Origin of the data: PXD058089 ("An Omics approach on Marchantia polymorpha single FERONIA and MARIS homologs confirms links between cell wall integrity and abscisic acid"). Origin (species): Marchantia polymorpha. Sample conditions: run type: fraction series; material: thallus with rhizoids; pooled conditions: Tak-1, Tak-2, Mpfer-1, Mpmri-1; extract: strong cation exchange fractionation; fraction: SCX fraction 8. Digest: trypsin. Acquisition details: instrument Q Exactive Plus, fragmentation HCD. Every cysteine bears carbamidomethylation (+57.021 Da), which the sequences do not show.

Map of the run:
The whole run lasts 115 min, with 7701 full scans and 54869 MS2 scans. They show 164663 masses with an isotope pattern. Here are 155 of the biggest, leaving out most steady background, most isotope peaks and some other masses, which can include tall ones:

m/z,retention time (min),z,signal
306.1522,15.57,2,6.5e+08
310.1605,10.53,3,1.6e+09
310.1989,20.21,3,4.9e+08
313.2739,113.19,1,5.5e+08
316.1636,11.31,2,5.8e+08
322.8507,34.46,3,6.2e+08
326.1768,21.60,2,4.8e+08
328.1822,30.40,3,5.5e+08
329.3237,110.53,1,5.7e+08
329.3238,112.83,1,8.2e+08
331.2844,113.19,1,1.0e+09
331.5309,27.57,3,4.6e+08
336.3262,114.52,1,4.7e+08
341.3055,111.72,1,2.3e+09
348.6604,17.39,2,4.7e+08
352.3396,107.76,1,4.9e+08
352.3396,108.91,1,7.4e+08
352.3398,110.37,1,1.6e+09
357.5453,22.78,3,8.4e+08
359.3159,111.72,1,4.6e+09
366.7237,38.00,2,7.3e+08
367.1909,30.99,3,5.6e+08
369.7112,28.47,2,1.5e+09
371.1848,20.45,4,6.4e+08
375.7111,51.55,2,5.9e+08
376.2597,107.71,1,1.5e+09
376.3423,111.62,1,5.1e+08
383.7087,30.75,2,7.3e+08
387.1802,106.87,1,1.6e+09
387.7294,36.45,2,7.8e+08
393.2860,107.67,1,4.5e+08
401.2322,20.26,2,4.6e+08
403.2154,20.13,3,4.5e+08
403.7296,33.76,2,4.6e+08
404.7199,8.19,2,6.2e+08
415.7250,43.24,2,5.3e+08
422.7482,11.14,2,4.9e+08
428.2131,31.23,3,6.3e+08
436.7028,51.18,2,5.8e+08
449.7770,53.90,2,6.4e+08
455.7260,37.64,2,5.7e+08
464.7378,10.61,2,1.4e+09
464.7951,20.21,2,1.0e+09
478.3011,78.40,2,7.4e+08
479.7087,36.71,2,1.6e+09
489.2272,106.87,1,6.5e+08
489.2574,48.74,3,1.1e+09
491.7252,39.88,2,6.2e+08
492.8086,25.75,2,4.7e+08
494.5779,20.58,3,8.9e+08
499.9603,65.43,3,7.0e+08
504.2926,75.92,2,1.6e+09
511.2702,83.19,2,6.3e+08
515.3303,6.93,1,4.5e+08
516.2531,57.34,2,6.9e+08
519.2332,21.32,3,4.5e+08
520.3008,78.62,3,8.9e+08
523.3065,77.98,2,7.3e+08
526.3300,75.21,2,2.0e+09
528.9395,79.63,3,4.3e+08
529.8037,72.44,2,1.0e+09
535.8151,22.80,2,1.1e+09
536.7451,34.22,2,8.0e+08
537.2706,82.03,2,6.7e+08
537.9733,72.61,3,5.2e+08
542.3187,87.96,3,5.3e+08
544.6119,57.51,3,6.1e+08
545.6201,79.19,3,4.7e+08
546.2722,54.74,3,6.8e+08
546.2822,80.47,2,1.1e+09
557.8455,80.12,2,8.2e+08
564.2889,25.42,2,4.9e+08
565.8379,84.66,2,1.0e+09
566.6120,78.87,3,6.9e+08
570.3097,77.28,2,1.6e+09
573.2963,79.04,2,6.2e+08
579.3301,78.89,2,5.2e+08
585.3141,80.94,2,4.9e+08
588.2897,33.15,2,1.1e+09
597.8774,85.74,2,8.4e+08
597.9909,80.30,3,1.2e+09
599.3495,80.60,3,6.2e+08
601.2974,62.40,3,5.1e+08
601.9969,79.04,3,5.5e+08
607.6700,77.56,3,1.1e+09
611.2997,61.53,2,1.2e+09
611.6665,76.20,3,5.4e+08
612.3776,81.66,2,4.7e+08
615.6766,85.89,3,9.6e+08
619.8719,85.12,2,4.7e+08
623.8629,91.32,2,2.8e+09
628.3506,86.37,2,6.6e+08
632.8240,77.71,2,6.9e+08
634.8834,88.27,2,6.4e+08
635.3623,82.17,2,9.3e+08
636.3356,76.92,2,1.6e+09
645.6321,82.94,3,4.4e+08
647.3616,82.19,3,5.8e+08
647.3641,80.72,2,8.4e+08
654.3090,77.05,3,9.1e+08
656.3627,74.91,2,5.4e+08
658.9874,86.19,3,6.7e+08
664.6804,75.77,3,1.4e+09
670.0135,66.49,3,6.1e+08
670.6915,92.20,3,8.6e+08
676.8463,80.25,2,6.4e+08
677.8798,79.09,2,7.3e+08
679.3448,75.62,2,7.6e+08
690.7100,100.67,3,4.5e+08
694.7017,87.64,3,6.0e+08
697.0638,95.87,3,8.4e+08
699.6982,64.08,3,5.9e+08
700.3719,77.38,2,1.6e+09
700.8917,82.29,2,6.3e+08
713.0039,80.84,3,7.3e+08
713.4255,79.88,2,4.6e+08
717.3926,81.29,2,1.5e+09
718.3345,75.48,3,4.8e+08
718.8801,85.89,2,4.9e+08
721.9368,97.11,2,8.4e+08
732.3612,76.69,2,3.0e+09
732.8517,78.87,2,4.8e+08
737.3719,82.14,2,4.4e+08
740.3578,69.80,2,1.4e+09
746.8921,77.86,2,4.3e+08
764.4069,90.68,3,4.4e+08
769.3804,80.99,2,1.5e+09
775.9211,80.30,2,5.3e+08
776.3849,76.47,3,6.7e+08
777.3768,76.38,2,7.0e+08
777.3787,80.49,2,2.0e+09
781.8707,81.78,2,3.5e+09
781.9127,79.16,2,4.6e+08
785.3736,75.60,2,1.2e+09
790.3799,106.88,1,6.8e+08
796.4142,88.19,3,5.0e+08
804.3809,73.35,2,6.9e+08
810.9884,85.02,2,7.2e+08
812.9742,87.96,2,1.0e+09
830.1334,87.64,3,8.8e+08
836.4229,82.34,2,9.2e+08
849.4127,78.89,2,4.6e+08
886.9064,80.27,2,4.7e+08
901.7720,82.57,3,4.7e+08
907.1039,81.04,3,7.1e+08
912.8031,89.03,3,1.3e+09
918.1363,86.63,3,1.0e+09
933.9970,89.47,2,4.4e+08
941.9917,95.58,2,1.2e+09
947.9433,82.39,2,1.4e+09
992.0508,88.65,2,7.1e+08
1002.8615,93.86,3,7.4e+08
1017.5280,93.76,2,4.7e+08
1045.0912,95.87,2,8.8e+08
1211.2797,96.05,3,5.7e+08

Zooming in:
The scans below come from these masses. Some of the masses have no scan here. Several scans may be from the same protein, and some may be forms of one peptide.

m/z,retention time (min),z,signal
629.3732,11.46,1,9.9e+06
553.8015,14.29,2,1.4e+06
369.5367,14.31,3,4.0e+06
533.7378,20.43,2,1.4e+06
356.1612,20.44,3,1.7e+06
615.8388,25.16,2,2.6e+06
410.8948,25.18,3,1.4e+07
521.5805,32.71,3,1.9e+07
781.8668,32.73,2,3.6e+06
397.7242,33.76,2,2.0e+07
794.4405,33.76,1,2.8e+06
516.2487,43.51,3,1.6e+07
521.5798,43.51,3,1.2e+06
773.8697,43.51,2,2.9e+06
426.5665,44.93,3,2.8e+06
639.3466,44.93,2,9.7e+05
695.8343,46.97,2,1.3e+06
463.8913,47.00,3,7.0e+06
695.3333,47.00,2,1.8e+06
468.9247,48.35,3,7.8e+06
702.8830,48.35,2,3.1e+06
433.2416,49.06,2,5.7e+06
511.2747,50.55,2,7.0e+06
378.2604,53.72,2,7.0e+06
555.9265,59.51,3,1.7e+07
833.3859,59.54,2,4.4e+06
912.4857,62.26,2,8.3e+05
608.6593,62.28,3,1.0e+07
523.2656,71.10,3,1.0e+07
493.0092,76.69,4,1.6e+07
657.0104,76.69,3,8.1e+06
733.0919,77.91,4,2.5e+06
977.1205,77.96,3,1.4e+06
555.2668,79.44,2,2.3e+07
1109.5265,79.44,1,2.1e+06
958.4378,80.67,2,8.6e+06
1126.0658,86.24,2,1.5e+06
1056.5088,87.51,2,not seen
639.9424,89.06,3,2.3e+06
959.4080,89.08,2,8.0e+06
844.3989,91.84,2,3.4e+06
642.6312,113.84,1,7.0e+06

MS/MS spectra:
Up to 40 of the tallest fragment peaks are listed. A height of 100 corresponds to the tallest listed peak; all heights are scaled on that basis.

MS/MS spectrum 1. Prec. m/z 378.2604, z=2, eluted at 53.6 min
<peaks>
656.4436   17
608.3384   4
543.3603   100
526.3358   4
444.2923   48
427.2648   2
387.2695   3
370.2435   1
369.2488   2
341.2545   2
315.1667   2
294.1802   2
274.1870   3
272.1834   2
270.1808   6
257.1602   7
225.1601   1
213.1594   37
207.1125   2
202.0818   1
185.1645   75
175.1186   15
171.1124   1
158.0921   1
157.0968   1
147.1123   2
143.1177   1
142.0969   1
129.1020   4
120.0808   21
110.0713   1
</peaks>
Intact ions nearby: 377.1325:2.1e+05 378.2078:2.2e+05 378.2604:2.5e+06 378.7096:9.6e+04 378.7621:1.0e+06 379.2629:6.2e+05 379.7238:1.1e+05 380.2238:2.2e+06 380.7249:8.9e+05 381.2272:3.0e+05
Peak labels:
175.12: y1 +R
274.19: y2 +V
387.27: y3 +I
444.29: y4 +G
543.36: y5 +V
272.18: y5^2
656.44: y6 +L
213.16: b2 +VL
369.25: b4 +VG
158.09: y1-NH3
257.16: y2-NH3
370.24: y3-NH3
427.26: y4-NH3
526.34: y5-NH3
185.16: a2
341.25: a4
129.10: int(VG-CO)
143.12: int(GI-CO)
157.10: int(VG)
171.11: int(GI)
270.18: int(LVG)
Peptide candidates: {"VLVGIVR": 0.99}

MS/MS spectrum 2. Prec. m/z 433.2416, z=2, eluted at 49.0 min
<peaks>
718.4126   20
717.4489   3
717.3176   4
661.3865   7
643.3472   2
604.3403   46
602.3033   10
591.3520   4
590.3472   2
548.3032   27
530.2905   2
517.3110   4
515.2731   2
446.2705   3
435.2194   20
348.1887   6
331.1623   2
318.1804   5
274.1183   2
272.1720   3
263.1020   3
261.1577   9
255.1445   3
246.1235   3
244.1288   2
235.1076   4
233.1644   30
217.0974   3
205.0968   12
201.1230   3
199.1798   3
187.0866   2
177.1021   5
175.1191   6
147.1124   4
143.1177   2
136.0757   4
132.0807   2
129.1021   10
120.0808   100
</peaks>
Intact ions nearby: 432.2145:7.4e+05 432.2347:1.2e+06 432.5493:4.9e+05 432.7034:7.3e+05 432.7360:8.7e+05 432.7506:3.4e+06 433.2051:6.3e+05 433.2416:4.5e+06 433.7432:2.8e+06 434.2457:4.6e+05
Peak labels:
147.11: y1 +K
261.16: y2 +N
348.19: y3 +S
435.22: y4 +S
548.30: y5 +L
661.39: y6 +I
718.41: y7 +G
205.10: b2 +FG
318.18: b3 +I
129.10: y1-H2O
244.13: y2-NH3
331.16: y3-NH3
530.29: y5-H2O
187.09: b2-H2O
177.10: a2
201.12: int(LS)
120.08: imm. F
Peptide candidates: {"FGILSSNK": 0.99}

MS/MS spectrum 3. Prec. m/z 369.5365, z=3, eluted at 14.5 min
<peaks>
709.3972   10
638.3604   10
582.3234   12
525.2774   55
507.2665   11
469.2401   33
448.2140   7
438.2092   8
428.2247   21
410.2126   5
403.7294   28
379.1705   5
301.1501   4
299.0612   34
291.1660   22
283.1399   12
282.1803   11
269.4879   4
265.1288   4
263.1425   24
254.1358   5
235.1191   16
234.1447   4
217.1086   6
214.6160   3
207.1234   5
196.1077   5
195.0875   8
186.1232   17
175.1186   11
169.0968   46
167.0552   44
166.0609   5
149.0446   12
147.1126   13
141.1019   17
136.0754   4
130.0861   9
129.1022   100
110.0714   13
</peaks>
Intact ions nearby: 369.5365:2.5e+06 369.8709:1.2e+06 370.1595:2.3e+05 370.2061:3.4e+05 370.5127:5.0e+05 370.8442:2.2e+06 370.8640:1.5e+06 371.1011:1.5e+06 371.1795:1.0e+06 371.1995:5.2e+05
Peak labels:
147.11: y1 +K
234.14: y2 +S
291.17: y3 +G
428.22: y4 +H
214.62: y4^2
525.28: y5 +P
263.14: y5^2
638.36: y6 +I
709.40: y7 +A
403.73: y8^2 +P
269.49: y8^3
301.15: b3 +DGK
469.24: b5 +PA
582.32: b6 +I
129.10: y1-H2O
130.09: y1-NH3
410.21: y4-H2O
507.27: y5-H2O
254.14: y5-H2O^2
283.14: b3-H2O
141.10: int(PA-CO)
169.10: int(PA)
186.12: int(GK)
195.09: int(HG)
207.12: int(PH-CO)
235.12: int(PH)
282.18: int(PAI)
379.17: int(PHGS)
110.07: imm. H
Peptide candidates: {"DGKPAIPHGSK": 0.99}

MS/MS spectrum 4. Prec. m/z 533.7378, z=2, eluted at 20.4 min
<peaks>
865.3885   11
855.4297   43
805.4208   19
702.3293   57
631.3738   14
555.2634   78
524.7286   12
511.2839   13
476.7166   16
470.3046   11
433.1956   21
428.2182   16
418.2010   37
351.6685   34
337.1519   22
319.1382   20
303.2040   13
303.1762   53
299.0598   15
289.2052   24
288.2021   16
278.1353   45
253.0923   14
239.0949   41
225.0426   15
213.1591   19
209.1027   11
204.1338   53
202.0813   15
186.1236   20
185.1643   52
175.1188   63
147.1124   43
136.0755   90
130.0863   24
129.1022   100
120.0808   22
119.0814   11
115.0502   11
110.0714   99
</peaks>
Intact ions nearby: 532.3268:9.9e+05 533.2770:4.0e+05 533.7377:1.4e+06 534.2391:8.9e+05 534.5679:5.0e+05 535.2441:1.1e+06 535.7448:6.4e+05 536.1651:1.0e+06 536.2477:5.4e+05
Peak labels:
175.12: y1 +R
303.18: y3 +GA
418.20: y4 +D
555.26: y5 +H
278.14: y5^2
702.33: y6 +F
351.67: y6^2
865.39: y7 +Y
433.20: y7^2
476.72: y8^2 +S
115.05: b2 +GG
202.08: b3 +S
524.73: p-H2O^2
253.09: int(HD)
110.07: imm. H
120.08: imm. F
136.08: imm. Y
Peptide candidates: {"GGSYFHDGAR": 0.99}

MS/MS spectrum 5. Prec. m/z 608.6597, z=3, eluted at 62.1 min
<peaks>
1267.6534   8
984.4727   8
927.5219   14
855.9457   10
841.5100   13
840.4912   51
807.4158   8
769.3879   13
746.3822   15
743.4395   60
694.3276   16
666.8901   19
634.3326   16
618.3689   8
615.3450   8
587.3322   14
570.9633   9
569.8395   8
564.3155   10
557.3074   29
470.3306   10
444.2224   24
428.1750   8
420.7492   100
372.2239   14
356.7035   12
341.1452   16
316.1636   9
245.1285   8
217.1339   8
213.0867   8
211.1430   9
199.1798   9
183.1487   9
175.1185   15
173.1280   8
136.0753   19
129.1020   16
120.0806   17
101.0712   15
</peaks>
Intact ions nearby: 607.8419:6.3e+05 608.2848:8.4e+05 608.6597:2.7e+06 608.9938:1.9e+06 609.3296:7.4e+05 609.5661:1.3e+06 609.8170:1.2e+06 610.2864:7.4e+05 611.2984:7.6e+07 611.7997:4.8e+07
Peak labels:
743.44: y6
372.22: y6^2
840.49: y7 +P
420.75: y7^2
927.52: y8 +S
1267.65: y11 +PDQ
634.33: y11^2
807.42: y14^2 +FAQ
855.95: y15^2 +P
570.96: y15^3
211.14: b2 +IP
557.31: b5 +FAQ
769.39: b7 +PD
984.47: b9 +QS
129.10: y1-H2O
183.15: a2
213.09: int(PD)
217.13: int(PF-CO)
245.13: int(PF)
316.16: int(PFA)
341.15: int(QPD)
428.18: int(PDQS)
444.22: int(PFAQ)
101.07: imm. Q
120.08: imm. F
Peptide candidates: {"IPFAQPDQSPPTELRK": 0.90}

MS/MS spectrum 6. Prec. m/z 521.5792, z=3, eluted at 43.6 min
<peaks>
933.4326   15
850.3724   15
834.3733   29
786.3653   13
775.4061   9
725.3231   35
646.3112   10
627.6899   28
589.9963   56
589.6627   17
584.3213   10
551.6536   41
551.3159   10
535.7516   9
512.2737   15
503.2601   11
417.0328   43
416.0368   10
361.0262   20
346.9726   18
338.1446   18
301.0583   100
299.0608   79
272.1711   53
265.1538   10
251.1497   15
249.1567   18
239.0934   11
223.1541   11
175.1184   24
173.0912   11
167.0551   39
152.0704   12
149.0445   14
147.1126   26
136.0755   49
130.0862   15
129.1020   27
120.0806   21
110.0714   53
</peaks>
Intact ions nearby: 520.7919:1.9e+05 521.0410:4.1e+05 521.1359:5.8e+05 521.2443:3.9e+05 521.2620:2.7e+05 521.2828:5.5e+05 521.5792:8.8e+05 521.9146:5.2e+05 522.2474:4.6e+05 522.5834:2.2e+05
Peak labels:
175.12: y1 +R
272.17: y2 +P
646.31: y6
850.37: y8 +GM(ox)
725.32: y13^2
249.16: a2
338.14: int(EAH)
110.07: imm. H
136.08: imm. Y
Peptide candidates: {"IYEAHVGM(ox)SSAEPR": 0.90}

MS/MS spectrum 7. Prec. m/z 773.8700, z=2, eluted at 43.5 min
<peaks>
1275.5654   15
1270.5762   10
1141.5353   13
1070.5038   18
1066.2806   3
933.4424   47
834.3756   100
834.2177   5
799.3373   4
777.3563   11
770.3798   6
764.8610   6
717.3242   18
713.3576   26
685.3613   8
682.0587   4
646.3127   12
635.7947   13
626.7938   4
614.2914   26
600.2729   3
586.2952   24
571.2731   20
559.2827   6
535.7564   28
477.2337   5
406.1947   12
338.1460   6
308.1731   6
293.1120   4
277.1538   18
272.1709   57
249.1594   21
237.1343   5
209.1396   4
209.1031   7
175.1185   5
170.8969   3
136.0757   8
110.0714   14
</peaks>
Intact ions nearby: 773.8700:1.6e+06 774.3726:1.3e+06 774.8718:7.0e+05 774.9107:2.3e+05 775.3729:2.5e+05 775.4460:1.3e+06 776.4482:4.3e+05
Against scan 6, this peptide measures about 15.99 Da lighter. Shared peaks include that scan's y1, y2 and y6. Moved by the same mass, divided by the ion's charge: scan 6's y8 to 834.38, y13^2 to 717.32.
Peak labels:
175.12: y1 +R
272.17: y2 +P
559.28: y5 +SAE
646.31: y6 +S
777.36: y7 +M
834.38: y8 +G
933.44: y9 +V
1070.50: y10 +H
535.76: y10^2
1141.54: y11 +A
571.27: y11^2
1270.58: y12 +E
635.79: y12^2
717.32: y13^2 +Y
277.15: b2 +IY
406.19: b3 +E
477.23: b4 +A
614.29: b5 +H
713.36: b6 +V
770.38: b7 +G
1275.57: b12
626.79: y12-H2O^2
249.16: a2
586.30: a5
685.36: a6
764.86: p-H2O^2
209.10: int(AH)
209.14: int(HV-CO)
237.13: int(HV)
293.11: int(YE)
308.17: int(AHV)
338.15: int(EAH)
110.07: imm. H
136.08: imm. Y
Peptide candidates: {"IYEAHVGMSSAEPR": 0.99}

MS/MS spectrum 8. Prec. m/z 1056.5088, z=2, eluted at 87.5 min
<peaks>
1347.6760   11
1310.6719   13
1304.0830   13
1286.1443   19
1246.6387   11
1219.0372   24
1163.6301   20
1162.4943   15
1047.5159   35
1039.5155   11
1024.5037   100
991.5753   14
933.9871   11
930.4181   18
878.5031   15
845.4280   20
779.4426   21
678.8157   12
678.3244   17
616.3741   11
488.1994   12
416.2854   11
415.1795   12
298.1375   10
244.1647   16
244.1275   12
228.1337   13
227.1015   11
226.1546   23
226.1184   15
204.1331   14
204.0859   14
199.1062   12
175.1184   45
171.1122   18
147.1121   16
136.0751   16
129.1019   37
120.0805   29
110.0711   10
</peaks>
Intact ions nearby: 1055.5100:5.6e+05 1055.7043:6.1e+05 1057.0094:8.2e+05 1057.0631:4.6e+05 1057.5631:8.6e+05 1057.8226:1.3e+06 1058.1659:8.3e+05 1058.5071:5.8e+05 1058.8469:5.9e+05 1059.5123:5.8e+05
Peak labels:
175.12: y1 +R
616.37: y5
779.44: y6 +Y
878.50: y7 +V
991.58: y8 +I
1163.63: y10 +GD
1310.67: y11 +M(ox)
244.13: b2 +KD
488.20: b4 +ED
226.12: b2-H2O
227.10: b2-NH3
1024.50: p-CH4SO^2
136.08: imm. Y
Peptide candidates: {"KDEDWQM(ox)GDIVYTLLNR": 0.99}

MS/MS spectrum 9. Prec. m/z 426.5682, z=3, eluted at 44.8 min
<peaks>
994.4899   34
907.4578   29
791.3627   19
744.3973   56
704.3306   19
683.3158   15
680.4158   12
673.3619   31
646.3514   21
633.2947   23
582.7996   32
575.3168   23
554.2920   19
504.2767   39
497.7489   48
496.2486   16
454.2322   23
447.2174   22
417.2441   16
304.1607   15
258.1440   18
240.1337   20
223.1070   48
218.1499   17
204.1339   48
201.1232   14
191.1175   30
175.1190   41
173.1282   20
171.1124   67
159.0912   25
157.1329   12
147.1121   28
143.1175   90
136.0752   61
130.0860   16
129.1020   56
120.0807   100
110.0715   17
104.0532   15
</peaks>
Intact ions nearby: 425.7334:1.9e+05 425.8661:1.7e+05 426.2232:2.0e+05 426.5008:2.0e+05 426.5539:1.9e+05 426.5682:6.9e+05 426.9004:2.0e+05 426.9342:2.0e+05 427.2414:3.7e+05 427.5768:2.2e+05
Peak labels:
147.11: y1 +K
204.13: y2 +G
673.36: y6
744.40: y7 +A
907.46: y8 +Y
454.23: y8^2
994.49: y9 +S
497.75: y9^2
554.29: y10^2 +L
582.80: y11^2 +G
171.11: b2 +LG
129.10: y1-H2O
130.09: y1-NH3
143.12: a2
173.13: int(LS-CO)
201.12: int(LS)
240.13: int(GLS-H2O)
258.14: int(GLS)
136.08: imm. Y
Peptide candidates: {"LGLSYATRPDGK": 0.99}

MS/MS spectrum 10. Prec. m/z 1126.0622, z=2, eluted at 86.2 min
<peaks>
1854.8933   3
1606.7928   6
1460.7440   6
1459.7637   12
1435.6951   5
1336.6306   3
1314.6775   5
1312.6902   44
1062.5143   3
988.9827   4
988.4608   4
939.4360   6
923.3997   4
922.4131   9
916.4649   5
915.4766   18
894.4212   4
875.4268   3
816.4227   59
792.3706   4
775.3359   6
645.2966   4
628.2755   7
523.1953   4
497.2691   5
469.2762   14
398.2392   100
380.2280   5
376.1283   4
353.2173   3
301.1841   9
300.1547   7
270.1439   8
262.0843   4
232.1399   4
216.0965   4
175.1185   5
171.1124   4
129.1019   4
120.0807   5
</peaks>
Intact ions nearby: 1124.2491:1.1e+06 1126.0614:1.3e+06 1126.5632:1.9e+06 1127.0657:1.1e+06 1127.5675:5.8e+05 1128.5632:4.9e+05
Peak labels:
301.18: y3 +PGK
398.24: y4 +P
469.28: y5 +A
816.42: y8 +PSY
915.48: y9 +V
1312.69: y13
1459.76: y14 +F
171.11: b2 +GI
645.30: b6
792.37: b7 +F
939.44: b8 +F
1336.63: b12
1435.70: b13 +V
129.10: y1-H2O
380.23: y4-H2O
628.28: b6-NH3
775.34: b7-NH3
922.41: b8-NH3
262.08: int(NM(ox))
376.13: int(NNM(ox))
497.27: int(PSNVV)
523.20: int(NNM(ox)F)
120.08: imm. F
Peptide candidates: {"GIVNNM(ox)FFPSNVVPSYAPPGK": 0.90}

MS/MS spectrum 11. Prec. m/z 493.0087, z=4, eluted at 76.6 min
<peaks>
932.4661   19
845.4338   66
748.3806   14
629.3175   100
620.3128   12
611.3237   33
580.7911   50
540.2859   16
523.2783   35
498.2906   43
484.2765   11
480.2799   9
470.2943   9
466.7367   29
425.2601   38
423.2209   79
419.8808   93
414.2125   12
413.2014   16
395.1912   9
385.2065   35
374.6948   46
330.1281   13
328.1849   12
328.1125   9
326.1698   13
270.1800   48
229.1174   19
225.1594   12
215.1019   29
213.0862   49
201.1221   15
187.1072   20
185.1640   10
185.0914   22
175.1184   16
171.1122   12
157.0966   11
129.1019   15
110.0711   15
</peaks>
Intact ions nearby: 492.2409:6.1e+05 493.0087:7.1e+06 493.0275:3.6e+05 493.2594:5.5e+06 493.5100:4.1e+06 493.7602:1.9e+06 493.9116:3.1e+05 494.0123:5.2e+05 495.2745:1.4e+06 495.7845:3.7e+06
Peak labels:
175.12: y1 +R
425.26: y3 +HL
540.29: y4 +D
611.32: y5 +A
748.38: y6 +H
374.69: y6^2
845.43: y7 +P
423.22: y7^2
932.47: y8 +S
466.74: y8^2
523.28: y9^2 +L
580.79: y10^2 +D
629.32: y11^2 +P
419.88: y11^3
171.11: b2 +LG
270.18: b3 +V
498.29: b5 +LD
414.21: y7-H2O^2
620.31: y11-H2O^2
480.28: b5-H2O
470.29: a5
129.10: int(GV-CO)
157.10: int(GV)
185.09: int(SP)
187.11: int(DV-CO)
201.12: int(LS)
213.09: int(DP)
215.10: int(DV)
229.12: int(LD)
326.17: int(PDL)
328.11: int(DPD)
328.18: int(VLD)
330.13: int(DVD)
385.21: int(GVLD)
413.20: int(PDLS)
110.07: imm. H
Peptide candidates: {"LGVLDVDPDLSPHADHLR": 0.99}

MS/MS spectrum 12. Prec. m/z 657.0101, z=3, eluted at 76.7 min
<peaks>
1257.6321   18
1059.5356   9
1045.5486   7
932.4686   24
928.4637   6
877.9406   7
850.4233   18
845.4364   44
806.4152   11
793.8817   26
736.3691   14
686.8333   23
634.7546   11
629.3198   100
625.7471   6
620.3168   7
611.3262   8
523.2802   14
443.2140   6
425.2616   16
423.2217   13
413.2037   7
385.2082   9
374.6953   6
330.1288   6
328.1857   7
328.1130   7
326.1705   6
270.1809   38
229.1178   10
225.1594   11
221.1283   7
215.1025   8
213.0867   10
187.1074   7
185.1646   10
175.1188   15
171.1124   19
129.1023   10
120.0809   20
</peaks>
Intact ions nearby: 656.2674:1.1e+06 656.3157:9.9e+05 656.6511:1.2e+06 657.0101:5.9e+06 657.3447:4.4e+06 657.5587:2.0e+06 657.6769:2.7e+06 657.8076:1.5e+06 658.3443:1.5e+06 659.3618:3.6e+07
Same neutral mass as scan 11, at another charge and at about the same time. Recurring here: that scan's y3, y5, y6^2, y7, y7^2, y8, y9^2 and y11^2.
Peak labels:
175.12: y1 +R
425.26: y3 +HL
611.33: y5 +AD
374.70: y6^2 +H
845.44: y7 +P
423.22: y7^2
932.47: y8 +S
1045.55: y9 +L
523.28: y9^2
1257.63: y11 +PD
629.32: y11^2
686.83: y12^2 +D
736.37: y13^2 +V
793.88: y14^2 +D
850.42: y15^2 +L
928.46: y17^2 +GV
171.11: b2 +LG
270.18: b3 +V
620.32: y11-H2O^2
187.11: int(DV-CO)
213.09: int(DP)
215.10: int(DV)
229.12: int(LD)
326.17: int(PDL)
328.11: int(DPD)
328.19: int(VLD)
330.13: int(DVD)
385.21: int(GVLD)
413.20: int(PDLS)
443.21: int(LDVD)
Peptide candidates: {"LGVLDVDPDLSPHADHLR": 0.99}

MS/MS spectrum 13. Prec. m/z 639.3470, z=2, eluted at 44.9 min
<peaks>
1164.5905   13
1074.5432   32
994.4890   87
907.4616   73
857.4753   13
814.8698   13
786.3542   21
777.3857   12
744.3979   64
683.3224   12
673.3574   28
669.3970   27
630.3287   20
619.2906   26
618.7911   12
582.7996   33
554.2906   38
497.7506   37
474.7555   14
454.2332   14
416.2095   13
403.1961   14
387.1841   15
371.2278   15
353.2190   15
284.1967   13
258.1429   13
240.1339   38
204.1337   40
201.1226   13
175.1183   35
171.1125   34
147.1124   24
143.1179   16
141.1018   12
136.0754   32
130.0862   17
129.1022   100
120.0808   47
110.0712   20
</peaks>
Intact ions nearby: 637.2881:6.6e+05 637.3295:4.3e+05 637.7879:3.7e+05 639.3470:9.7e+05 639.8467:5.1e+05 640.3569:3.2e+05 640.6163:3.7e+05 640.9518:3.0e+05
Same neutral mass as scan 9, at another charge and at about the same time. Shared peaks include that scan's y6, y7, y8, y8^2, y9, y9^2, y10^2 and y11^2.
Peak labels:
147.11: y1 +K
204.13: y2 +G
416.21: y4 +PD
673.36: y6 +TR
744.40: y7 +A
907.46: y8 +Y
454.23: y8^2
994.49: y9 +S
497.75: y9^2
554.29: y10^2 +L
1164.59: y11 +G
582.80: y11^2
171.11: b2 +LG
284.20: b3 +L
371.23: b4 +S
1074.54: b10
129.10: y1-H2O
130.09: y1-NH3
353.22: b4-H2O
143.12: a2
630.33: p-H2O^2
201.12: int(LS)
240.13: int(GLS-H2O)
258.14: int(GLS)
136.08: imm. Y
Peptide candidates: {"LGLSYATRPDGK": 0.99}

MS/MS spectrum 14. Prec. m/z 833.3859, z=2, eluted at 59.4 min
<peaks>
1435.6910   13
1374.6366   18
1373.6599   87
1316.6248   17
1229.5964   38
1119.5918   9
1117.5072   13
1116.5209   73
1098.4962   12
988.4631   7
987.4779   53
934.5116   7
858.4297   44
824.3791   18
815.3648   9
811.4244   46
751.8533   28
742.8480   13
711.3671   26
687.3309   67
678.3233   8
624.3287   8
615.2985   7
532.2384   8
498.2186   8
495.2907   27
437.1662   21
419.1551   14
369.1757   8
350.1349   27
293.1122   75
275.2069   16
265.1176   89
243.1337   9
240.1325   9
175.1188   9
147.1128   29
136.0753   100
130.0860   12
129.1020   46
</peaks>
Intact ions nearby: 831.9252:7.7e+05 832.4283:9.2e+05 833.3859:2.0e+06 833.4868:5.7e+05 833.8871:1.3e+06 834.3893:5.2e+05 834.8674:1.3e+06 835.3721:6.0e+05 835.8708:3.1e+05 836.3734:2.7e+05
Peak labels:
147.11: y1 +K
275.21: y2 +K
495.29: y4 +GY
624.33: y5 +E
711.37: y6 +S
858.43: y7 +F
987.48: y8 +E
1116.52: y9 +E
1229.60: y10 +L
615.30: y10^2
1316.62: y11 +S
1373.66: y12 +G
687.33: y12^2
751.85: y13^2 +E
293.11: b2 +YE
350.13: b3 +G
437.17: b4 +S
129.10: y1-H2O
130.09: y1-NH3
1098.50: y9-H2O
678.32: y12-H2O^2
742.85: y13-H2O^2
419.16: b4-H2O
532.24: b5-H2O
265.12: a2
824.38: p-H2O^2
243.13: int(LE)
136.08: imm. Y
Peptide candidates: {"YEGSLEEFSEGYKK": 0.99}

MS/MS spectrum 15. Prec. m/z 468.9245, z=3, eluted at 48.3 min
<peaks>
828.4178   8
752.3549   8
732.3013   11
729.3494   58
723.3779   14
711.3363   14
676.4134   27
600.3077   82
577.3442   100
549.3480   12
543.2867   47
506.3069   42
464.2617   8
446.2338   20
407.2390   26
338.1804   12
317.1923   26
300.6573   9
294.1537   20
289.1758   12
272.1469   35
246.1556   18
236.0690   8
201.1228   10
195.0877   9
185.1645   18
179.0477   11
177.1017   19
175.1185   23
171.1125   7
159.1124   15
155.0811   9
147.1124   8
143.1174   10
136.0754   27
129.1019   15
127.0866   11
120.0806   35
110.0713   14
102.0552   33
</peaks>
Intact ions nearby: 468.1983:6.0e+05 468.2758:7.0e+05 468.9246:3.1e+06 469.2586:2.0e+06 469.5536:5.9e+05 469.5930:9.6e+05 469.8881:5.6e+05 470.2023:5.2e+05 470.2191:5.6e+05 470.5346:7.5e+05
Peak labels:
175.12: y1 +R
246.16: y2 +A
317.19: y3 +A
446.23: y4 +E
543.29: y5 +P
272.15: y5^2
600.31: y6 +G
300.66: y6^2
729.35: y7 +E
828.42: y8 +V
195.09: b2 +HG
294.15: b3 +V
407.24: b4 +I
506.31: b5 +V
577.34: b6 +A
289.18: b6^2
676.41: b7 +V
711.34: y7-H2O
549.35: a6
127.09: int(GP-CO)
143.12: int(VA-CO)
155.08: int(GP)
171.11: int(VA)
102.06: imm. E
110.07: imm. H
Peptide candidates: {"HGVIVAVEGPEAAR": 0.99}

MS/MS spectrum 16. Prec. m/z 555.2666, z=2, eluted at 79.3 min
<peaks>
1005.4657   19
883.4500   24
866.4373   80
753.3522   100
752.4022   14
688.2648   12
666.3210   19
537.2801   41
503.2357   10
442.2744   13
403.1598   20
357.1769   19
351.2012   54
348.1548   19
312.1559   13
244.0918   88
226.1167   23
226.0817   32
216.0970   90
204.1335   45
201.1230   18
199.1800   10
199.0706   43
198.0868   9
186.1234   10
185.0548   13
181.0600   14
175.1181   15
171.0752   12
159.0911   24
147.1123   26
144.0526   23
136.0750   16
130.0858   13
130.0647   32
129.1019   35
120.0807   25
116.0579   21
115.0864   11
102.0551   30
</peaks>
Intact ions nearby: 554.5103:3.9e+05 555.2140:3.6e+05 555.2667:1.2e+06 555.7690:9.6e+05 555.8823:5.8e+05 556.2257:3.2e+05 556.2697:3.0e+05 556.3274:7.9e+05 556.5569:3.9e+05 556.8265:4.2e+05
Peak labels:
147.11: y1 +K
204.13: y2 +G
351.20: y3 +F
537.28: y4 +W
666.32: y5 +E
753.35: y6 +S
866.44: y7 +L
244.09: b2 +NE
357.18: b3 +L
129.10: y1-H2O
130.09: y1-NH3
186.12: y2-H2O
226.08: b2-H2O
216.10: a2
201.12: int(LS)
403.16: int(SEW)
102.06: imm. E
120.08: imm. F
159.09: imm. W
Peptide candidates: {"NELSEWFGK": 0.99}

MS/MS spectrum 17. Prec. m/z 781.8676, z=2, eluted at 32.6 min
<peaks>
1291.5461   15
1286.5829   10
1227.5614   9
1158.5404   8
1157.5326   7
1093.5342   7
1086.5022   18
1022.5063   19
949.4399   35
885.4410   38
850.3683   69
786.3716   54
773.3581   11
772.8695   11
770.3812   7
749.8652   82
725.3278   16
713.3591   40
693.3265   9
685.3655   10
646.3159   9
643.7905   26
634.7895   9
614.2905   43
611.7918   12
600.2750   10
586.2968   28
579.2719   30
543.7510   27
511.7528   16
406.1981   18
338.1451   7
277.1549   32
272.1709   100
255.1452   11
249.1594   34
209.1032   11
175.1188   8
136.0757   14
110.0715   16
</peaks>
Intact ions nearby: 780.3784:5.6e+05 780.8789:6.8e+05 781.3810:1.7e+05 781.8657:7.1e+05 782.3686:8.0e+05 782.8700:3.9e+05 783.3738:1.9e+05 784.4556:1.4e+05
Same neutral mass as scan 6, at another charge, but 11 min earlier. The peaks in common include that scan's y1, y2, y6, y8 and y13^2.
Peak labels:
175.12: y1 +R
272.17: y2 +P
646.32: y6
850.37: y8 +GM(ox)
949.44: y9 +V
1086.50: y10 +H
543.75: y10^2
1157.53: y11 +A
579.27: y11^2
1286.58: y12 +E
643.79: y12^2
725.33: y13^2 +Y
277.15: b2 +IY
406.20: b3 +E
614.29: b5 +AH
713.36: b6 +V
770.38: b7 +G
1291.55: b12
255.15: y2-NH3
786.37: y8-CH4SO
885.44: y9-CH4SO
1022.51: y10-CH4SO
511.75: y10-CH4SO^2
1093.53: y11-CH4SO
611.79: y12-CH4SO^2
634.79: y12-H2O^2
693.33: y13-CH4SO^2
1227.56: b12-CH4SO
249.16: a2
586.30: a5
685.37: a6
749.87: p-CH4SO^2
772.87: p-H2O^2
773.36: p-NH3^2
209.10: int(AH)
338.15: int(EAH)
110.07: imm. H
136.08: imm. Y
1158.54: y11 iso1
Peptide candidates: {"IYEAHVGM(ox)SSAEPR": 0.99}

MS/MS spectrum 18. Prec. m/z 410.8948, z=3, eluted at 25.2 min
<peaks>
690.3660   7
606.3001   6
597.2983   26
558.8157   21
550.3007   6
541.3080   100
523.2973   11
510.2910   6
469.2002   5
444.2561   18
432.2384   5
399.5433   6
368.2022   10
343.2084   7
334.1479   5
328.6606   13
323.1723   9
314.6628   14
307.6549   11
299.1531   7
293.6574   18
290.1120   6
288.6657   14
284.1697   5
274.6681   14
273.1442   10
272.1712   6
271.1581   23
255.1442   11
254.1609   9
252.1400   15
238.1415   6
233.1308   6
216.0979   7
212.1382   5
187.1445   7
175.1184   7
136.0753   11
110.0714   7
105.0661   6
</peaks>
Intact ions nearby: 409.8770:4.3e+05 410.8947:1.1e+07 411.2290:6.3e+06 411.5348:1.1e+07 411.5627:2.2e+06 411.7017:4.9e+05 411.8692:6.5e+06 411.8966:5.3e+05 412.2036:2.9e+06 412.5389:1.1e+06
Peak labels:
175.12: y1 +R
272.17: y2 +P
343.21: y3 +A
444.26: y4 +T
541.31: y5 +P
271.16: y5^2
432.24: y8^2 +PPQ
510.29: y9^2 +R
558.82: y10^2 +P
368.20: b3 +NPR
233.13: b4^2 +P
690.37: b6 +PQ
254.16: y2-H2O
255.14: y2-NH3
523.30: y5-H2O
550.30: y10-NH3^2
273.14: b5-NH3^2
323.17: int(PPQ)
Peptide candidates: {"NPRPPQPTAPR": 0.99}

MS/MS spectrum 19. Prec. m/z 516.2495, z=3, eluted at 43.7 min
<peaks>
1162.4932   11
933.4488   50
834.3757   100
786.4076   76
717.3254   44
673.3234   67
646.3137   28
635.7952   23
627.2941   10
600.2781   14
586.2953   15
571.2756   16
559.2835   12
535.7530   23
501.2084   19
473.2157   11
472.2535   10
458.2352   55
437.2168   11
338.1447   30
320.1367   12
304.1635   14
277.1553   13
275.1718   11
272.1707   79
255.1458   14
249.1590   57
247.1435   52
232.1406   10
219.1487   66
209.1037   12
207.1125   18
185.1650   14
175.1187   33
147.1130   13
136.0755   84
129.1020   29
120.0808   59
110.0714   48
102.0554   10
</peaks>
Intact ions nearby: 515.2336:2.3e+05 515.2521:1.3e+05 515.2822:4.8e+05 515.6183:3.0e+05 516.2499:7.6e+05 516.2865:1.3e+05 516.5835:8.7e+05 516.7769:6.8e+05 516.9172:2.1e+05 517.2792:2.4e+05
The same neutral mass as scan 7, in a different charge state and at about the same time. Shared peaks include that scan's y5, y6, y8, y9, y10^2, y11^2, y12^2 and y13^2.
Peak labels:
175.12: y1 +R
272.17: y2 +P
472.25: y4 +AE
559.28: y5 +S
646.31: y6 +S
834.38: y8 +GM
933.45: y9 +V
535.75: y10^2 +H
571.28: y11^2 +A
635.80: y12^2 +E
717.33: y13^2 +Y
277.16: b2 +IY
255.15: y2-NH3
249.16: a2
209.10: int(AH)
320.14: int(EAH-H2O)
338.14: int(EAH)
437.22: int(EAHV)
501.21: int(YEAH)
102.06: imm. E
110.07: imm. H
136.08: imm. Y
Peptide candidates: {"IYEAHVGMSSAEPR": 0.99}

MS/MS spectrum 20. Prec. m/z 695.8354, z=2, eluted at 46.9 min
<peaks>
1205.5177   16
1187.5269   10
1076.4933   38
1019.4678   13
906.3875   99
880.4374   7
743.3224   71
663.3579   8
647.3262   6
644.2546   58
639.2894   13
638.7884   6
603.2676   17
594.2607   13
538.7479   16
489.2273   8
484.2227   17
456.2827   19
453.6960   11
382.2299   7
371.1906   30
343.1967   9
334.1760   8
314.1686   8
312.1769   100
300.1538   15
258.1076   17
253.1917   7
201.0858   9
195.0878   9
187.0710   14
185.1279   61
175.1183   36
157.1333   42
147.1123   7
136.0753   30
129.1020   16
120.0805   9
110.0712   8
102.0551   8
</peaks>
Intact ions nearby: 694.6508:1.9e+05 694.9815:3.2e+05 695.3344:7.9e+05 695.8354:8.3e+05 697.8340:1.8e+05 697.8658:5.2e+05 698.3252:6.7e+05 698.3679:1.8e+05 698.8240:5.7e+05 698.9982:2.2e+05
Peak labels:
175.12: y1 +R
312.18: y2 +H
484.22: y4 +GD
644.25: y5 +C
743.32: y6 +V
906.39: y7 +Y
453.70: y7^2
1019.47: y8 +L
1076.49: y9 +G
538.75: y9^2
603.27: y10^2 +E
638.79: y11^2 +A
185.13: b2 +LA
314.17: b3 +E
371.19: b4 +G
1187.53: y10-H2O
594.26: y10-H2O^2
157.13: a2
343.20: a4
187.07: int(EG)
201.09: int(AE)
258.11: int(AEG)
300.15: int(EGL)
334.18: int(GLY)
102.06: imm. E
110.07: imm. H
136.08: imm. Y
639.29: y11^2 iso1
Peptide candidates: {"LAEGLYVCGDHR picked at isotope +1": 0.99}

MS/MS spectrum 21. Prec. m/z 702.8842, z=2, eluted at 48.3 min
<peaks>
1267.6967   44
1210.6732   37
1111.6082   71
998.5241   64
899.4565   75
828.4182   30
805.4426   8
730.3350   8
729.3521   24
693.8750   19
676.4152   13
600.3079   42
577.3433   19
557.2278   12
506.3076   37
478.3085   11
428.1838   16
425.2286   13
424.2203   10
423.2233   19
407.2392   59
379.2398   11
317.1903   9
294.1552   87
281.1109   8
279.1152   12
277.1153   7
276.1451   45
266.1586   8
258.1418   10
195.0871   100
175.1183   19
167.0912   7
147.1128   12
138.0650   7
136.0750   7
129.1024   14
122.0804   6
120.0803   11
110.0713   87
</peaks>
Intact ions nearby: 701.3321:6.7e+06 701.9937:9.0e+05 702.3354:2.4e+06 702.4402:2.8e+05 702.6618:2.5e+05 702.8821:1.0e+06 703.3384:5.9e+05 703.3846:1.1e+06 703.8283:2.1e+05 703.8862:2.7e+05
Same neutral mass as scan 15, in a different charge state and at about the same time. The peaks in common include that scan's b5, b6, b7, y1, y3, y6, y7 and y8.
Peak labels:
175.12: y1 +R
317.19: y3 +AA
600.31: y6 +GPE
729.35: y7 +E
828.42: y8 +V
899.46: y9 +A
998.52: y10 +V
1111.61: y11 +I
1210.67: y12 +V
1267.70: y13 +G
195.09: b2 +HG
294.16: b3 +V
407.24: b4 +I
506.31: b5 +V
577.34: b6 +A
676.42: b7 +V
276.15: b3-H2O
167.09: a2
266.16: a3
478.31: a5
693.88: p-H2O^2
110.07: imm. H
Peptide candidates: {"HGVIVAVEGPEAAR": 0.99}

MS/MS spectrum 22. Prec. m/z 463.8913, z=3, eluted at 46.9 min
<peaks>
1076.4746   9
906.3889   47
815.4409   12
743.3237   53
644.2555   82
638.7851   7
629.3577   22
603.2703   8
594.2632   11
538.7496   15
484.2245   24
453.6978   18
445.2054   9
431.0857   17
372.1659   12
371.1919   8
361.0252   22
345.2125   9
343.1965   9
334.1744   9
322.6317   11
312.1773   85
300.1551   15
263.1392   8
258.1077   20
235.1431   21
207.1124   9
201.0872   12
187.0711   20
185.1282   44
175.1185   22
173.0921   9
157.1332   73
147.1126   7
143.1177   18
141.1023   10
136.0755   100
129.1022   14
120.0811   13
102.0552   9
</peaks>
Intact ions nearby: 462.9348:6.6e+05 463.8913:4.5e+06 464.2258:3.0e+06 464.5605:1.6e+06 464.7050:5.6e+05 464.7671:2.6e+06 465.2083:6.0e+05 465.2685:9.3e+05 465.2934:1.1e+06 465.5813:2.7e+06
Peak labels:
175.12: y1 +R
312.18: y2 +H
484.22: y4 +GD
644.26: y5 +C
322.63: y5^2
743.32: y6 +V
372.17: y6^2
906.39: y7 +Y
453.70: y7^2
538.75: y9^2 +GL
603.27: y10^2 +E
638.79: y11^2 +A
185.13: b2 +LA
371.19: b4 +EG
594.26: y10-H2O^2
157.13: a2
343.20: a4
173.09: int(AE-CO)
187.07: int(EG)
201.09: int(AE)
235.14: int(YV-CO)
258.11: int(AEG)
263.14: int(YV)
300.16: int(EGL)
334.17: int(GLY)
102.06: imm. E
136.08: imm. Y
Peptide candidates: {"LAEGLYVCGDHR": 0.99}

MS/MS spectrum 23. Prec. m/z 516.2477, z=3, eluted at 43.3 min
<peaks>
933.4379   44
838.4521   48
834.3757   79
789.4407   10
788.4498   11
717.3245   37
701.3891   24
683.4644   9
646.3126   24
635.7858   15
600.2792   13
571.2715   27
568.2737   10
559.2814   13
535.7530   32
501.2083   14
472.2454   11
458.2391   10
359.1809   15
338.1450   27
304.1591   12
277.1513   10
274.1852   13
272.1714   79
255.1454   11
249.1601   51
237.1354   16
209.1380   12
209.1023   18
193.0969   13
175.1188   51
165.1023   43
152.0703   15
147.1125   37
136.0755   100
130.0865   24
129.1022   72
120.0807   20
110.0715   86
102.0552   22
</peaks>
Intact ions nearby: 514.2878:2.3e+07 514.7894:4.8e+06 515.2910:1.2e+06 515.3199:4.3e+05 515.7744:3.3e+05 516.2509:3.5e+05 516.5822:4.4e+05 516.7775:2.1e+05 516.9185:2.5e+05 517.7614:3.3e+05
The same neutral mass as scan 7, at another charge and at about the same time. Recurring here: that scan's y5, y6, y8, y9, y10^2, y11^2, y12^2 and y13^2.
Peak labels:
175.12: y1 +R
272.17: y2 +P
472.25: y4 +AE
559.28: y5 +S
646.31: y6 +S
834.38: y8 +GM
933.44: y9 +V
535.75: y10^2 +H
571.27: y11^2 +A
635.79: y12^2 +E
717.32: y13^2 +Y
277.15: b2 +IY
255.15: y2-NH3
249.16: a2
209.10: int(AH)
209.14: int(HV-CO)
237.14: int(HV)
338.15: int(EAH)
501.21: int(YEAH)
102.06: imm. E
110.07: imm. H
136.08: imm. Y
Peptide candidates: {"IYEAHVGMSSAEPR": 0.99}

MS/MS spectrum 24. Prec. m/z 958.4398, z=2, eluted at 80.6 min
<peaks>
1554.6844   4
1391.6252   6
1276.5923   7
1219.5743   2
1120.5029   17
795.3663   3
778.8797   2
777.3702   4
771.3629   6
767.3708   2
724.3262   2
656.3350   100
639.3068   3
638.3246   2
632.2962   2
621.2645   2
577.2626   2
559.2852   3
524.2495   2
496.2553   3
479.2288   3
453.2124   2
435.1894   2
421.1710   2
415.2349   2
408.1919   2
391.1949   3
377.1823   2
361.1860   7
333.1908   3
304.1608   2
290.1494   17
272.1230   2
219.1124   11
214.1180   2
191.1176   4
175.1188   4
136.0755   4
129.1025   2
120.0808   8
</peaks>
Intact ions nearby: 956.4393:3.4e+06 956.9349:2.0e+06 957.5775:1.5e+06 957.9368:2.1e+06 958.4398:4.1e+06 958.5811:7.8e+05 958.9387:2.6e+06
Peak labels:
175.12: y1 +R
304.16: y2 +E
391.19: y3 +S
559.29: y5 +PA
656.34: y6 +P
771.36: y7 +D
479.23: y8^2 +W
1120.50: y9 +Y
1219.57: y10 +V
1276.59: y11 +G
1391.63: y12 +D
1554.68: y13 +Y
219.11: b2 +FA
290.15: b3 +A
361.19: b4 +A
524.25: b5 +Y
795.37: b8 +DGV
638.32: y6-H2O
639.31: y6-NH3
621.26: b6-H2O
191.12: a2
333.19: a4
496.26: a5
767.37: a8
214.12: int(AAA)
272.12: int(DGV)
377.18: int(AAAY)
421.17: int(AAYD)
435.19: int(YDGV)
120.08: imm. F
136.08: imm. Y
Peptide candidates: {"FAAAYDGVYWDPPASER picked at isotope +1": 0.99}

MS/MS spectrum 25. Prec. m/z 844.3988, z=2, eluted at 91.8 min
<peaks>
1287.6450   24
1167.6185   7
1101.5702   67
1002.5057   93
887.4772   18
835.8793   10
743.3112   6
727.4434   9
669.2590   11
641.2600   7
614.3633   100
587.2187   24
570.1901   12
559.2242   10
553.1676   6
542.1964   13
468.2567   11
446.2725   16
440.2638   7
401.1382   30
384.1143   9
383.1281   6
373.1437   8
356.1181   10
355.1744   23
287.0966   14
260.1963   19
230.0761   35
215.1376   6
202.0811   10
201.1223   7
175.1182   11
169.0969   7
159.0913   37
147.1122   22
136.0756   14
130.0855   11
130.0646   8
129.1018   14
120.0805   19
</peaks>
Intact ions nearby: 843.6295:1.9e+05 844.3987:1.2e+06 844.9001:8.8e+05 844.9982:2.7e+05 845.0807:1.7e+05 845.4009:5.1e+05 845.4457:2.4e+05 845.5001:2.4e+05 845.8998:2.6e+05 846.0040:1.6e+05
Peak labels:
147.11: y1 +K
260.20: y2 +I
446.27: y3 +W
614.36: y5 +PA
727.44: y6 +I
887.48: y7 +C
1002.51: y8 +D
1101.57: y9 +V
1287.65: y10 +W
230.08: b2 +ND
287.10: b3 +G
401.14: b4 +N
587.22: b5 +W
129.10: y1-H2O
130.09: y1-NH3
383.13: b4-H2O
384.11: b4-NH3
570.19: b5-NH3
669.26: b6-NH3
202.08: a2
373.14: a4
559.22: a5
835.88: p-NH3^2
169.10: int(PA)
355.17: int(PAW)
468.26: int(IPAW)
159.09: imm. W
Peptide candidates: {"NDGNWVDCIPAWIK": 0.99}

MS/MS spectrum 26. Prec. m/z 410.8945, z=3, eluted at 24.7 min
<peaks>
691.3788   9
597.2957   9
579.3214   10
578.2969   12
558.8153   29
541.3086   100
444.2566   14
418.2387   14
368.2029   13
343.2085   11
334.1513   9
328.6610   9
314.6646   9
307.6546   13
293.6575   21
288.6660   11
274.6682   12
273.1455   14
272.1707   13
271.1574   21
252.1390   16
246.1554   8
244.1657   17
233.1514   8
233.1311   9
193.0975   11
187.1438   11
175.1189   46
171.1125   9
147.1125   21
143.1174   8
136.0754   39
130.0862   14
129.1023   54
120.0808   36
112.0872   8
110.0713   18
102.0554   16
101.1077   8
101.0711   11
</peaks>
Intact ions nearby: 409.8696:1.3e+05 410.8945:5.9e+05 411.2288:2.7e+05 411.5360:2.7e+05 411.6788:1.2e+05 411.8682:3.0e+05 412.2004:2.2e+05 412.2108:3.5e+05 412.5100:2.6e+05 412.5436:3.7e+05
Same precursor as scan 18. Shared peaks include scan 18's b4^2, y1, y2, y3, y4, y5, y5^2 and y10^2.
Peak labels:
175.12: y1 +R
272.17: y2 +P
343.21: y3 +A
444.26: y4 +T
541.31: y5 +P
271.16: y5^2
558.82: y10^2
368.20: b3 +NPR
233.13: b4^2 +P
273.15: b5-NH3^2
101.07: imm. Q
112.09: imm. R-NH3
Peptide candidates: {"NPRPPQPTAPR": 0.99}

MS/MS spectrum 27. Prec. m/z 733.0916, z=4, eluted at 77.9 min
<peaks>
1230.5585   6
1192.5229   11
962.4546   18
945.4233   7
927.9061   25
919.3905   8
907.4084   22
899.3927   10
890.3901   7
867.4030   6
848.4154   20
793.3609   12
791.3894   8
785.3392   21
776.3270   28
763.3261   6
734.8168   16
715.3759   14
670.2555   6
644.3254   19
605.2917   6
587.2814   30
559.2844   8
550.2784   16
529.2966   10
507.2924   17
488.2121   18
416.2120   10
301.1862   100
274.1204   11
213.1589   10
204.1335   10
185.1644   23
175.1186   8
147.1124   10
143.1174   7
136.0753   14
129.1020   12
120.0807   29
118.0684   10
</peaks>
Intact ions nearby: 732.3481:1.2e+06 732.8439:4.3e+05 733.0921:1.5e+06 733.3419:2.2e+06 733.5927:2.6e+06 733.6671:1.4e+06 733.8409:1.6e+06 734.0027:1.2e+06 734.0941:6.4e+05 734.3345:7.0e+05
Peak labels:
147.11: y1 +K
204.13: y2 +G
301.19: y3 +P
416.21: y4 +D
529.30: y5 +L
644.33: y6 +D
791.39: y7 +F
848.42: y8 +G
962.45: y9 +N
213.16: b2 +VL
734.82: b13^2
785.34: b14^2 +T
899.39: b16^2 +LD
927.91: b17^2 +G
129.10: y1-H2O
945.42: y9-NH3
1230.56: y12-NH3
890.39: b16-H2O^2
919.39: b17-NH3^2
1192.52: b22-NH3^2
185.16: a2
120.08: imm. F
Peptide candidates: {"VLM(ox)DCVHSHASTNTLDGLNGFDLDPGK": 0.99}

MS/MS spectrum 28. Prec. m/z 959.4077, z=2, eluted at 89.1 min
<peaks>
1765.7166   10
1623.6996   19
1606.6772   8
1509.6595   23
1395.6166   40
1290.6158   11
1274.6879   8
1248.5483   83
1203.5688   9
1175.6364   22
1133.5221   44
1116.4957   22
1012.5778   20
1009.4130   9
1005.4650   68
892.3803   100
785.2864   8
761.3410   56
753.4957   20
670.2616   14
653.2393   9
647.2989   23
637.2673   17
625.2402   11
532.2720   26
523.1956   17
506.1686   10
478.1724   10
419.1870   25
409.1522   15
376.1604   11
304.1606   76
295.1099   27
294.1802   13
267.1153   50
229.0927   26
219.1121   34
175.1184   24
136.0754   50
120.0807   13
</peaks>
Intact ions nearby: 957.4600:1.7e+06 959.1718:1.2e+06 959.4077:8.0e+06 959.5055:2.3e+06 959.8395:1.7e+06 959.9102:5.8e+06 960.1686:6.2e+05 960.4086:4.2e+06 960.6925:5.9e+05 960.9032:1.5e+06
Peak labels:
175.12: y1 +R
304.16: y2 +E
419.19: y3 +D
532.27: y4 +L
647.30: y5 +D
761.34: y6 +N
892.38: y7 +M
1005.47: y8 +L
1133.52: y9 +Q
1248.55: y10 +D
1395.62: y11 +F
1509.66: y12 +N
1623.70: y13 +N
295.11: b2 +YM
409.15: b3 +N
523.20: b4 +N
670.26: b5 +F
785.29: b6 +D
1116.50: y9-NH3
1606.68: y13-NH3
506.17: b4-NH3
653.24: b5-NH3
1009.41: b8-NH3
267.12: a2
229.09: int(NN)
376.16: int(NNF)
120.08: imm. F
136.08: imm. Y
Peptide candidates: {"YMNNFDQLMNDLDER": 0.99}
Probable co-eluting peptide: HNGEAQPQLEVSPITVYGSDPVLVLGR [z=3] - b6 637.27, y7 753.50, y10 1012.58, y11 1175.64, b11 1203.57

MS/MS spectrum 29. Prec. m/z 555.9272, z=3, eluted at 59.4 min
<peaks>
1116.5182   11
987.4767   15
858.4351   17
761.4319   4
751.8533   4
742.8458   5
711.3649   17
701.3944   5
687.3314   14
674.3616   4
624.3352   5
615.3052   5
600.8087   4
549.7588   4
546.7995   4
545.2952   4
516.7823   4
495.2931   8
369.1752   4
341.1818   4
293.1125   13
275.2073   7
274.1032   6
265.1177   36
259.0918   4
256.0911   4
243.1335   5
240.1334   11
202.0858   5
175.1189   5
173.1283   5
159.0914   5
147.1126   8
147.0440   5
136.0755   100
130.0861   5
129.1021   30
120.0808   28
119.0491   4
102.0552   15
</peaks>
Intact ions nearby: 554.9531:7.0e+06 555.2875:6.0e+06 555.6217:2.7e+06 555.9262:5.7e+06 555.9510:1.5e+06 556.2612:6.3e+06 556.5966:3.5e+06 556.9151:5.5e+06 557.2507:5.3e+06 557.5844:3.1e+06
The same neutral mass as scan 14, in a different charge state and at about the same time. Recurring here: that scan's y5, y6, y7, y8, y9, y10^2, y12^2 and y13^2.
Peak labels:
147.11: y1 +K
275.21: y2 +K
495.29: y4 +GY
624.34: y5 +E
711.36: y6 +S
858.44: y7 +F
987.48: y8 +E
1116.52: y9 +E
615.31: y10^2 +L
687.33: y12^2 +GS
751.85: y13^2 +E
293.11: b2 +YE
129.10: y1-H2O
130.09: y1-NH3
549.76: y9-H2O^2
742.85: y13-H2O^2
265.12: a2
243.13: int(LE)
256.09: int(EGS-H2O)
259.09: int(EE)
274.10: int(EGS)
102.06: imm. E
120.08: imm. F
136.08: imm. Y
Peptide candidates: {"YEGSLEEFSEGYKK": 0.99}

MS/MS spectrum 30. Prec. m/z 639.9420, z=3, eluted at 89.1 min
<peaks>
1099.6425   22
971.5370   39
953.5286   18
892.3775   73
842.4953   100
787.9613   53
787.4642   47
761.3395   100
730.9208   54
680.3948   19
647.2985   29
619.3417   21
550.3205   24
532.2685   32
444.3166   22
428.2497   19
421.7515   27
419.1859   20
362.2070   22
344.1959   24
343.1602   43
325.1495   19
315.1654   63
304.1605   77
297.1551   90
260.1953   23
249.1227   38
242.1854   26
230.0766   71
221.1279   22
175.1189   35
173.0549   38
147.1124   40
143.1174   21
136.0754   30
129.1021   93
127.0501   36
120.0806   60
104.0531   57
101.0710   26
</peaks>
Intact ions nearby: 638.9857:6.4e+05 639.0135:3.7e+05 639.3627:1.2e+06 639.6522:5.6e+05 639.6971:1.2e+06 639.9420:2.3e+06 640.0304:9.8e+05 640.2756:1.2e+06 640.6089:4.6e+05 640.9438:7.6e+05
The same neutral mass as scan 28, at another charge and at about the same time. Recurring here: scan 28's y1, y2, y3, y4, y5, y6 and y7.
Peak labels:
175.12: y1 +R
304.16: y2 +E
419.19: y3 +D
532.27: y4 +L
647.30: y5 +D
761.34: y6 +N
892.38: y7 +M
343.16: int(NDL)
101.07: imm. Q
104.05: imm. M
120.08: imm. F
136.08: imm. Y
Peptide candidates: {"YMNNFDQLMNDLDER": 0.99}

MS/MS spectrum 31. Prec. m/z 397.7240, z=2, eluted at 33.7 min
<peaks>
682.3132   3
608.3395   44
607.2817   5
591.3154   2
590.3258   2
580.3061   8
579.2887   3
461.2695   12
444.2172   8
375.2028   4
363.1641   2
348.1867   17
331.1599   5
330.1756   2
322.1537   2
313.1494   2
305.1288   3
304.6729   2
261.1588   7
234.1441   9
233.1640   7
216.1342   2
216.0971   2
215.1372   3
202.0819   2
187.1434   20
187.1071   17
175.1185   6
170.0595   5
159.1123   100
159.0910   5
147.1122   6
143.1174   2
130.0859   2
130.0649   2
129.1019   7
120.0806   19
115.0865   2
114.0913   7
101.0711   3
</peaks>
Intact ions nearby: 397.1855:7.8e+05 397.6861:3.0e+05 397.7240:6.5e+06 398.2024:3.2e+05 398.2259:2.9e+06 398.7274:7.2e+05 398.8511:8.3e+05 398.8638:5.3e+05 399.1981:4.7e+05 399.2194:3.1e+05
Peak labels:
147.11: y1 +K
234.14: y2 +S
348.19: y3 +N
461.27: y4 +L
608.34: y5 +F
304.67: y5^2
187.11: b2 +SV
129.10: y1-H2O
130.09: y1-NH3
216.13: y2-H2O
330.18: y3-H2O
331.16: y3-NH3
590.33: y5-H2O
591.32: y5-NH3
159.11: a2
202.08: int(NS)
233.16: int(FL-CO)
261.16: int(FL)
375.20: int(FLN)
120.08: imm. F
Peptide candidates: {"SVFLNSK": 0.99}

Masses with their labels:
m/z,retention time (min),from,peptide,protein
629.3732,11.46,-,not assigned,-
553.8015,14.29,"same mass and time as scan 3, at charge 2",DGKPAIPHGSK,"1,4-alpha-glucan branching enzyme (A0A176VHX8)"
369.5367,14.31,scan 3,DGKPAIPHGSK,"1,4-alpha-glucan branching enzyme (A0A176VHX8)"
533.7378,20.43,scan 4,GGSYFHDGAR,"1,4-alpha-glucan branching enzyme (A0A176VHX8)"
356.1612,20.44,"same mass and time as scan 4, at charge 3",GGSYFHDGAR,"1,4-alpha-glucan branching enzyme (A0A176VHX8)"
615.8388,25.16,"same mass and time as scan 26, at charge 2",NPRPPQPTAPR,"1,4-alpha-glucan branching enzyme (A0A176VHX8)"
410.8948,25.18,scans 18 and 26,NPRPPQPTAPR,"1,4-alpha-glucan branching enzyme (A0A176VHX8)"
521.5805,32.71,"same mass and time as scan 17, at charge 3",IYEAHVGM(ox)SSAEPR,"1,4-alpha-glucan branching enzyme (A0A176VHX8)"
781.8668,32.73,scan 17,IYEAHVGM(ox)SSAEPR,"1,4-alpha-glucan branching enzyme (A0A176VHX8)"
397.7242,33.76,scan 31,SVFLNSK,TLDc domain-containing protein (A0A176WER2)
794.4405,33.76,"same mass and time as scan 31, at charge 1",SVFLNSK,TLDc domain-containing protein (A0A176WER2)
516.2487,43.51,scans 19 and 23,IYEAHVGMSSAEPR,"1,4-alpha-glucan branching enzyme (A0A176VHX8)"
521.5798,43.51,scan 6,IYEAHVGM(ox)SSAEPR,"1,4-alpha-glucan branching enzyme (A0A176VHX8)"
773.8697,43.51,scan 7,IYEAHVGMSSAEPR,"1,4-alpha-glucan branching enzyme (A0A176VHX8)"
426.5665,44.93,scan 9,LGLSYATRPDGK,TLDc domain-containing protein (A0A176WER2)
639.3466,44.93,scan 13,LGLSYATRPDGK,TLDc domain-containing protein (A0A176WER2)
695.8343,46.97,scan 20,LAEGLYVCGDHR picked at isotope +1,TLDc domain-containing protein (A0A176WER2)
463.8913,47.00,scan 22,LAEGLYVCGDHR,TLDc domain-containing protein (A0A176WER2)
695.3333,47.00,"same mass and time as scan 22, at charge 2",LAEGLYVCGDHR,TLDc domain-containing protein (A0A176WER2)
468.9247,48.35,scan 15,HGVIVAVEGPEAAR,TLDc domain-containing protein (A0A176WER2)
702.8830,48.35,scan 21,HGVIVAVEGPEAAR,TLDc domain-containing protein (A0A176WER2)
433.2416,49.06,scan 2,FGILSSNK,"1,4-alpha-glucan branching enzyme (A0A176VHX8)"
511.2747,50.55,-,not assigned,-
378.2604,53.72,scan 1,VLVGIVR,TLDc domain-containing protein (A0A176WER2)
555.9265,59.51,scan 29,YEGSLEEFSEGYKK,"1,4-alpha-glucan branching enzyme (A0A176VHX8)"
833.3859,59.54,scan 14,YEGSLEEFSEGYKK,"1,4-alpha-glucan branching enzyme (A0A176VHX8)"
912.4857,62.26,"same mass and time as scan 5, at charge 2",IPFAQPDQSPPTELRK,TLDc domain-containing protein (A0A176WER2)
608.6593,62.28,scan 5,IPFAQPDQSPPTELRK,TLDc domain-containing protein (A0A176WER2)
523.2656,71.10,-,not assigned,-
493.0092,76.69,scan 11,LGVLDVDPDLSPHADHLR,"1,4-alpha-glucan branching enzyme (A0A176VHX8)"
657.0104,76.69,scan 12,LGVLDVDPDLSPHADHLR,"1,4-alpha-glucan branching enzyme (A0A176VHX8)"
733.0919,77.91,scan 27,VLM(ox)DCVHSHASTNTLDGLNGFDLDPGK,"1,4-alpha-glucan branching enzyme (A0A176VHX8)"
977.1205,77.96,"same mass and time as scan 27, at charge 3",VLM(ox)DCVHSHASTNTLDGLNGFDLDPGK,"1,4-alpha-glucan branching enzyme (A0A176VHX8)"
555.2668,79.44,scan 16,NELSEWFGK,TLDc domain-containing protein (A0A176WER2)
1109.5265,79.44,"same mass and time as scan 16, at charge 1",NELSEWFGK,TLDc domain-containing protein (A0A176WER2)
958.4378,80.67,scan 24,FAAAYDGVYWDPPASER picked at isotope +1,"1,4-alpha-glucan branching enzyme (A0A176VHX8)"
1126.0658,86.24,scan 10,GIVNNM(ox)FFPSNVVPSYAPPGK,TLDc domain-containing protein (A0A176WER2)
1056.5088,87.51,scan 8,KDEDWQM(ox)GDIVYTLLNR,"1,4-alpha-glucan branching enzyme (A0A176VHX8)"
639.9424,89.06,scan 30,YMNNFDQLMNDLDER,"1,4-alpha-glucan branching enzyme (A0A176VHX8)"
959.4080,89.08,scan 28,YMNNFDQLMNDLDER,"1,4-alpha-glucan branching enzyme (A0A176VHX8)"
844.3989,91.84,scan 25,NDGNWVDCIPAWIK,"1,4-alpha-glucan branching enzyme (A0A176VHX8)"
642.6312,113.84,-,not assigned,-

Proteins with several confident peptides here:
- Scans 1, 5, 9, 10, 13, 15, 16, 20, 21, 22 and 31: 8 peptides of TLDc domain-containing protein (AXG93_3016s1080, A0A176WER2). These scans cover residues 240-251, 478-484, 575-581, 607-620, 665-685, 710-718, 732-747 and 751-762 of its 791 residues.
- Scans 2, 3, 4, 6, 7, 8, 11, 12, 14, 17, 18, 19, 23, 24, 25, 26, 27, 28, 29 and 30: 12 peptides of 1,4-alpha-glucan branching enzyme (AXG93_3873s1260, A0A176VHX8). These scans cover residues 102-119, 135-148, 202-212, 220-233, 242-258, 263-287, 358-394, 529-545 and 657-679 of its 831 residues.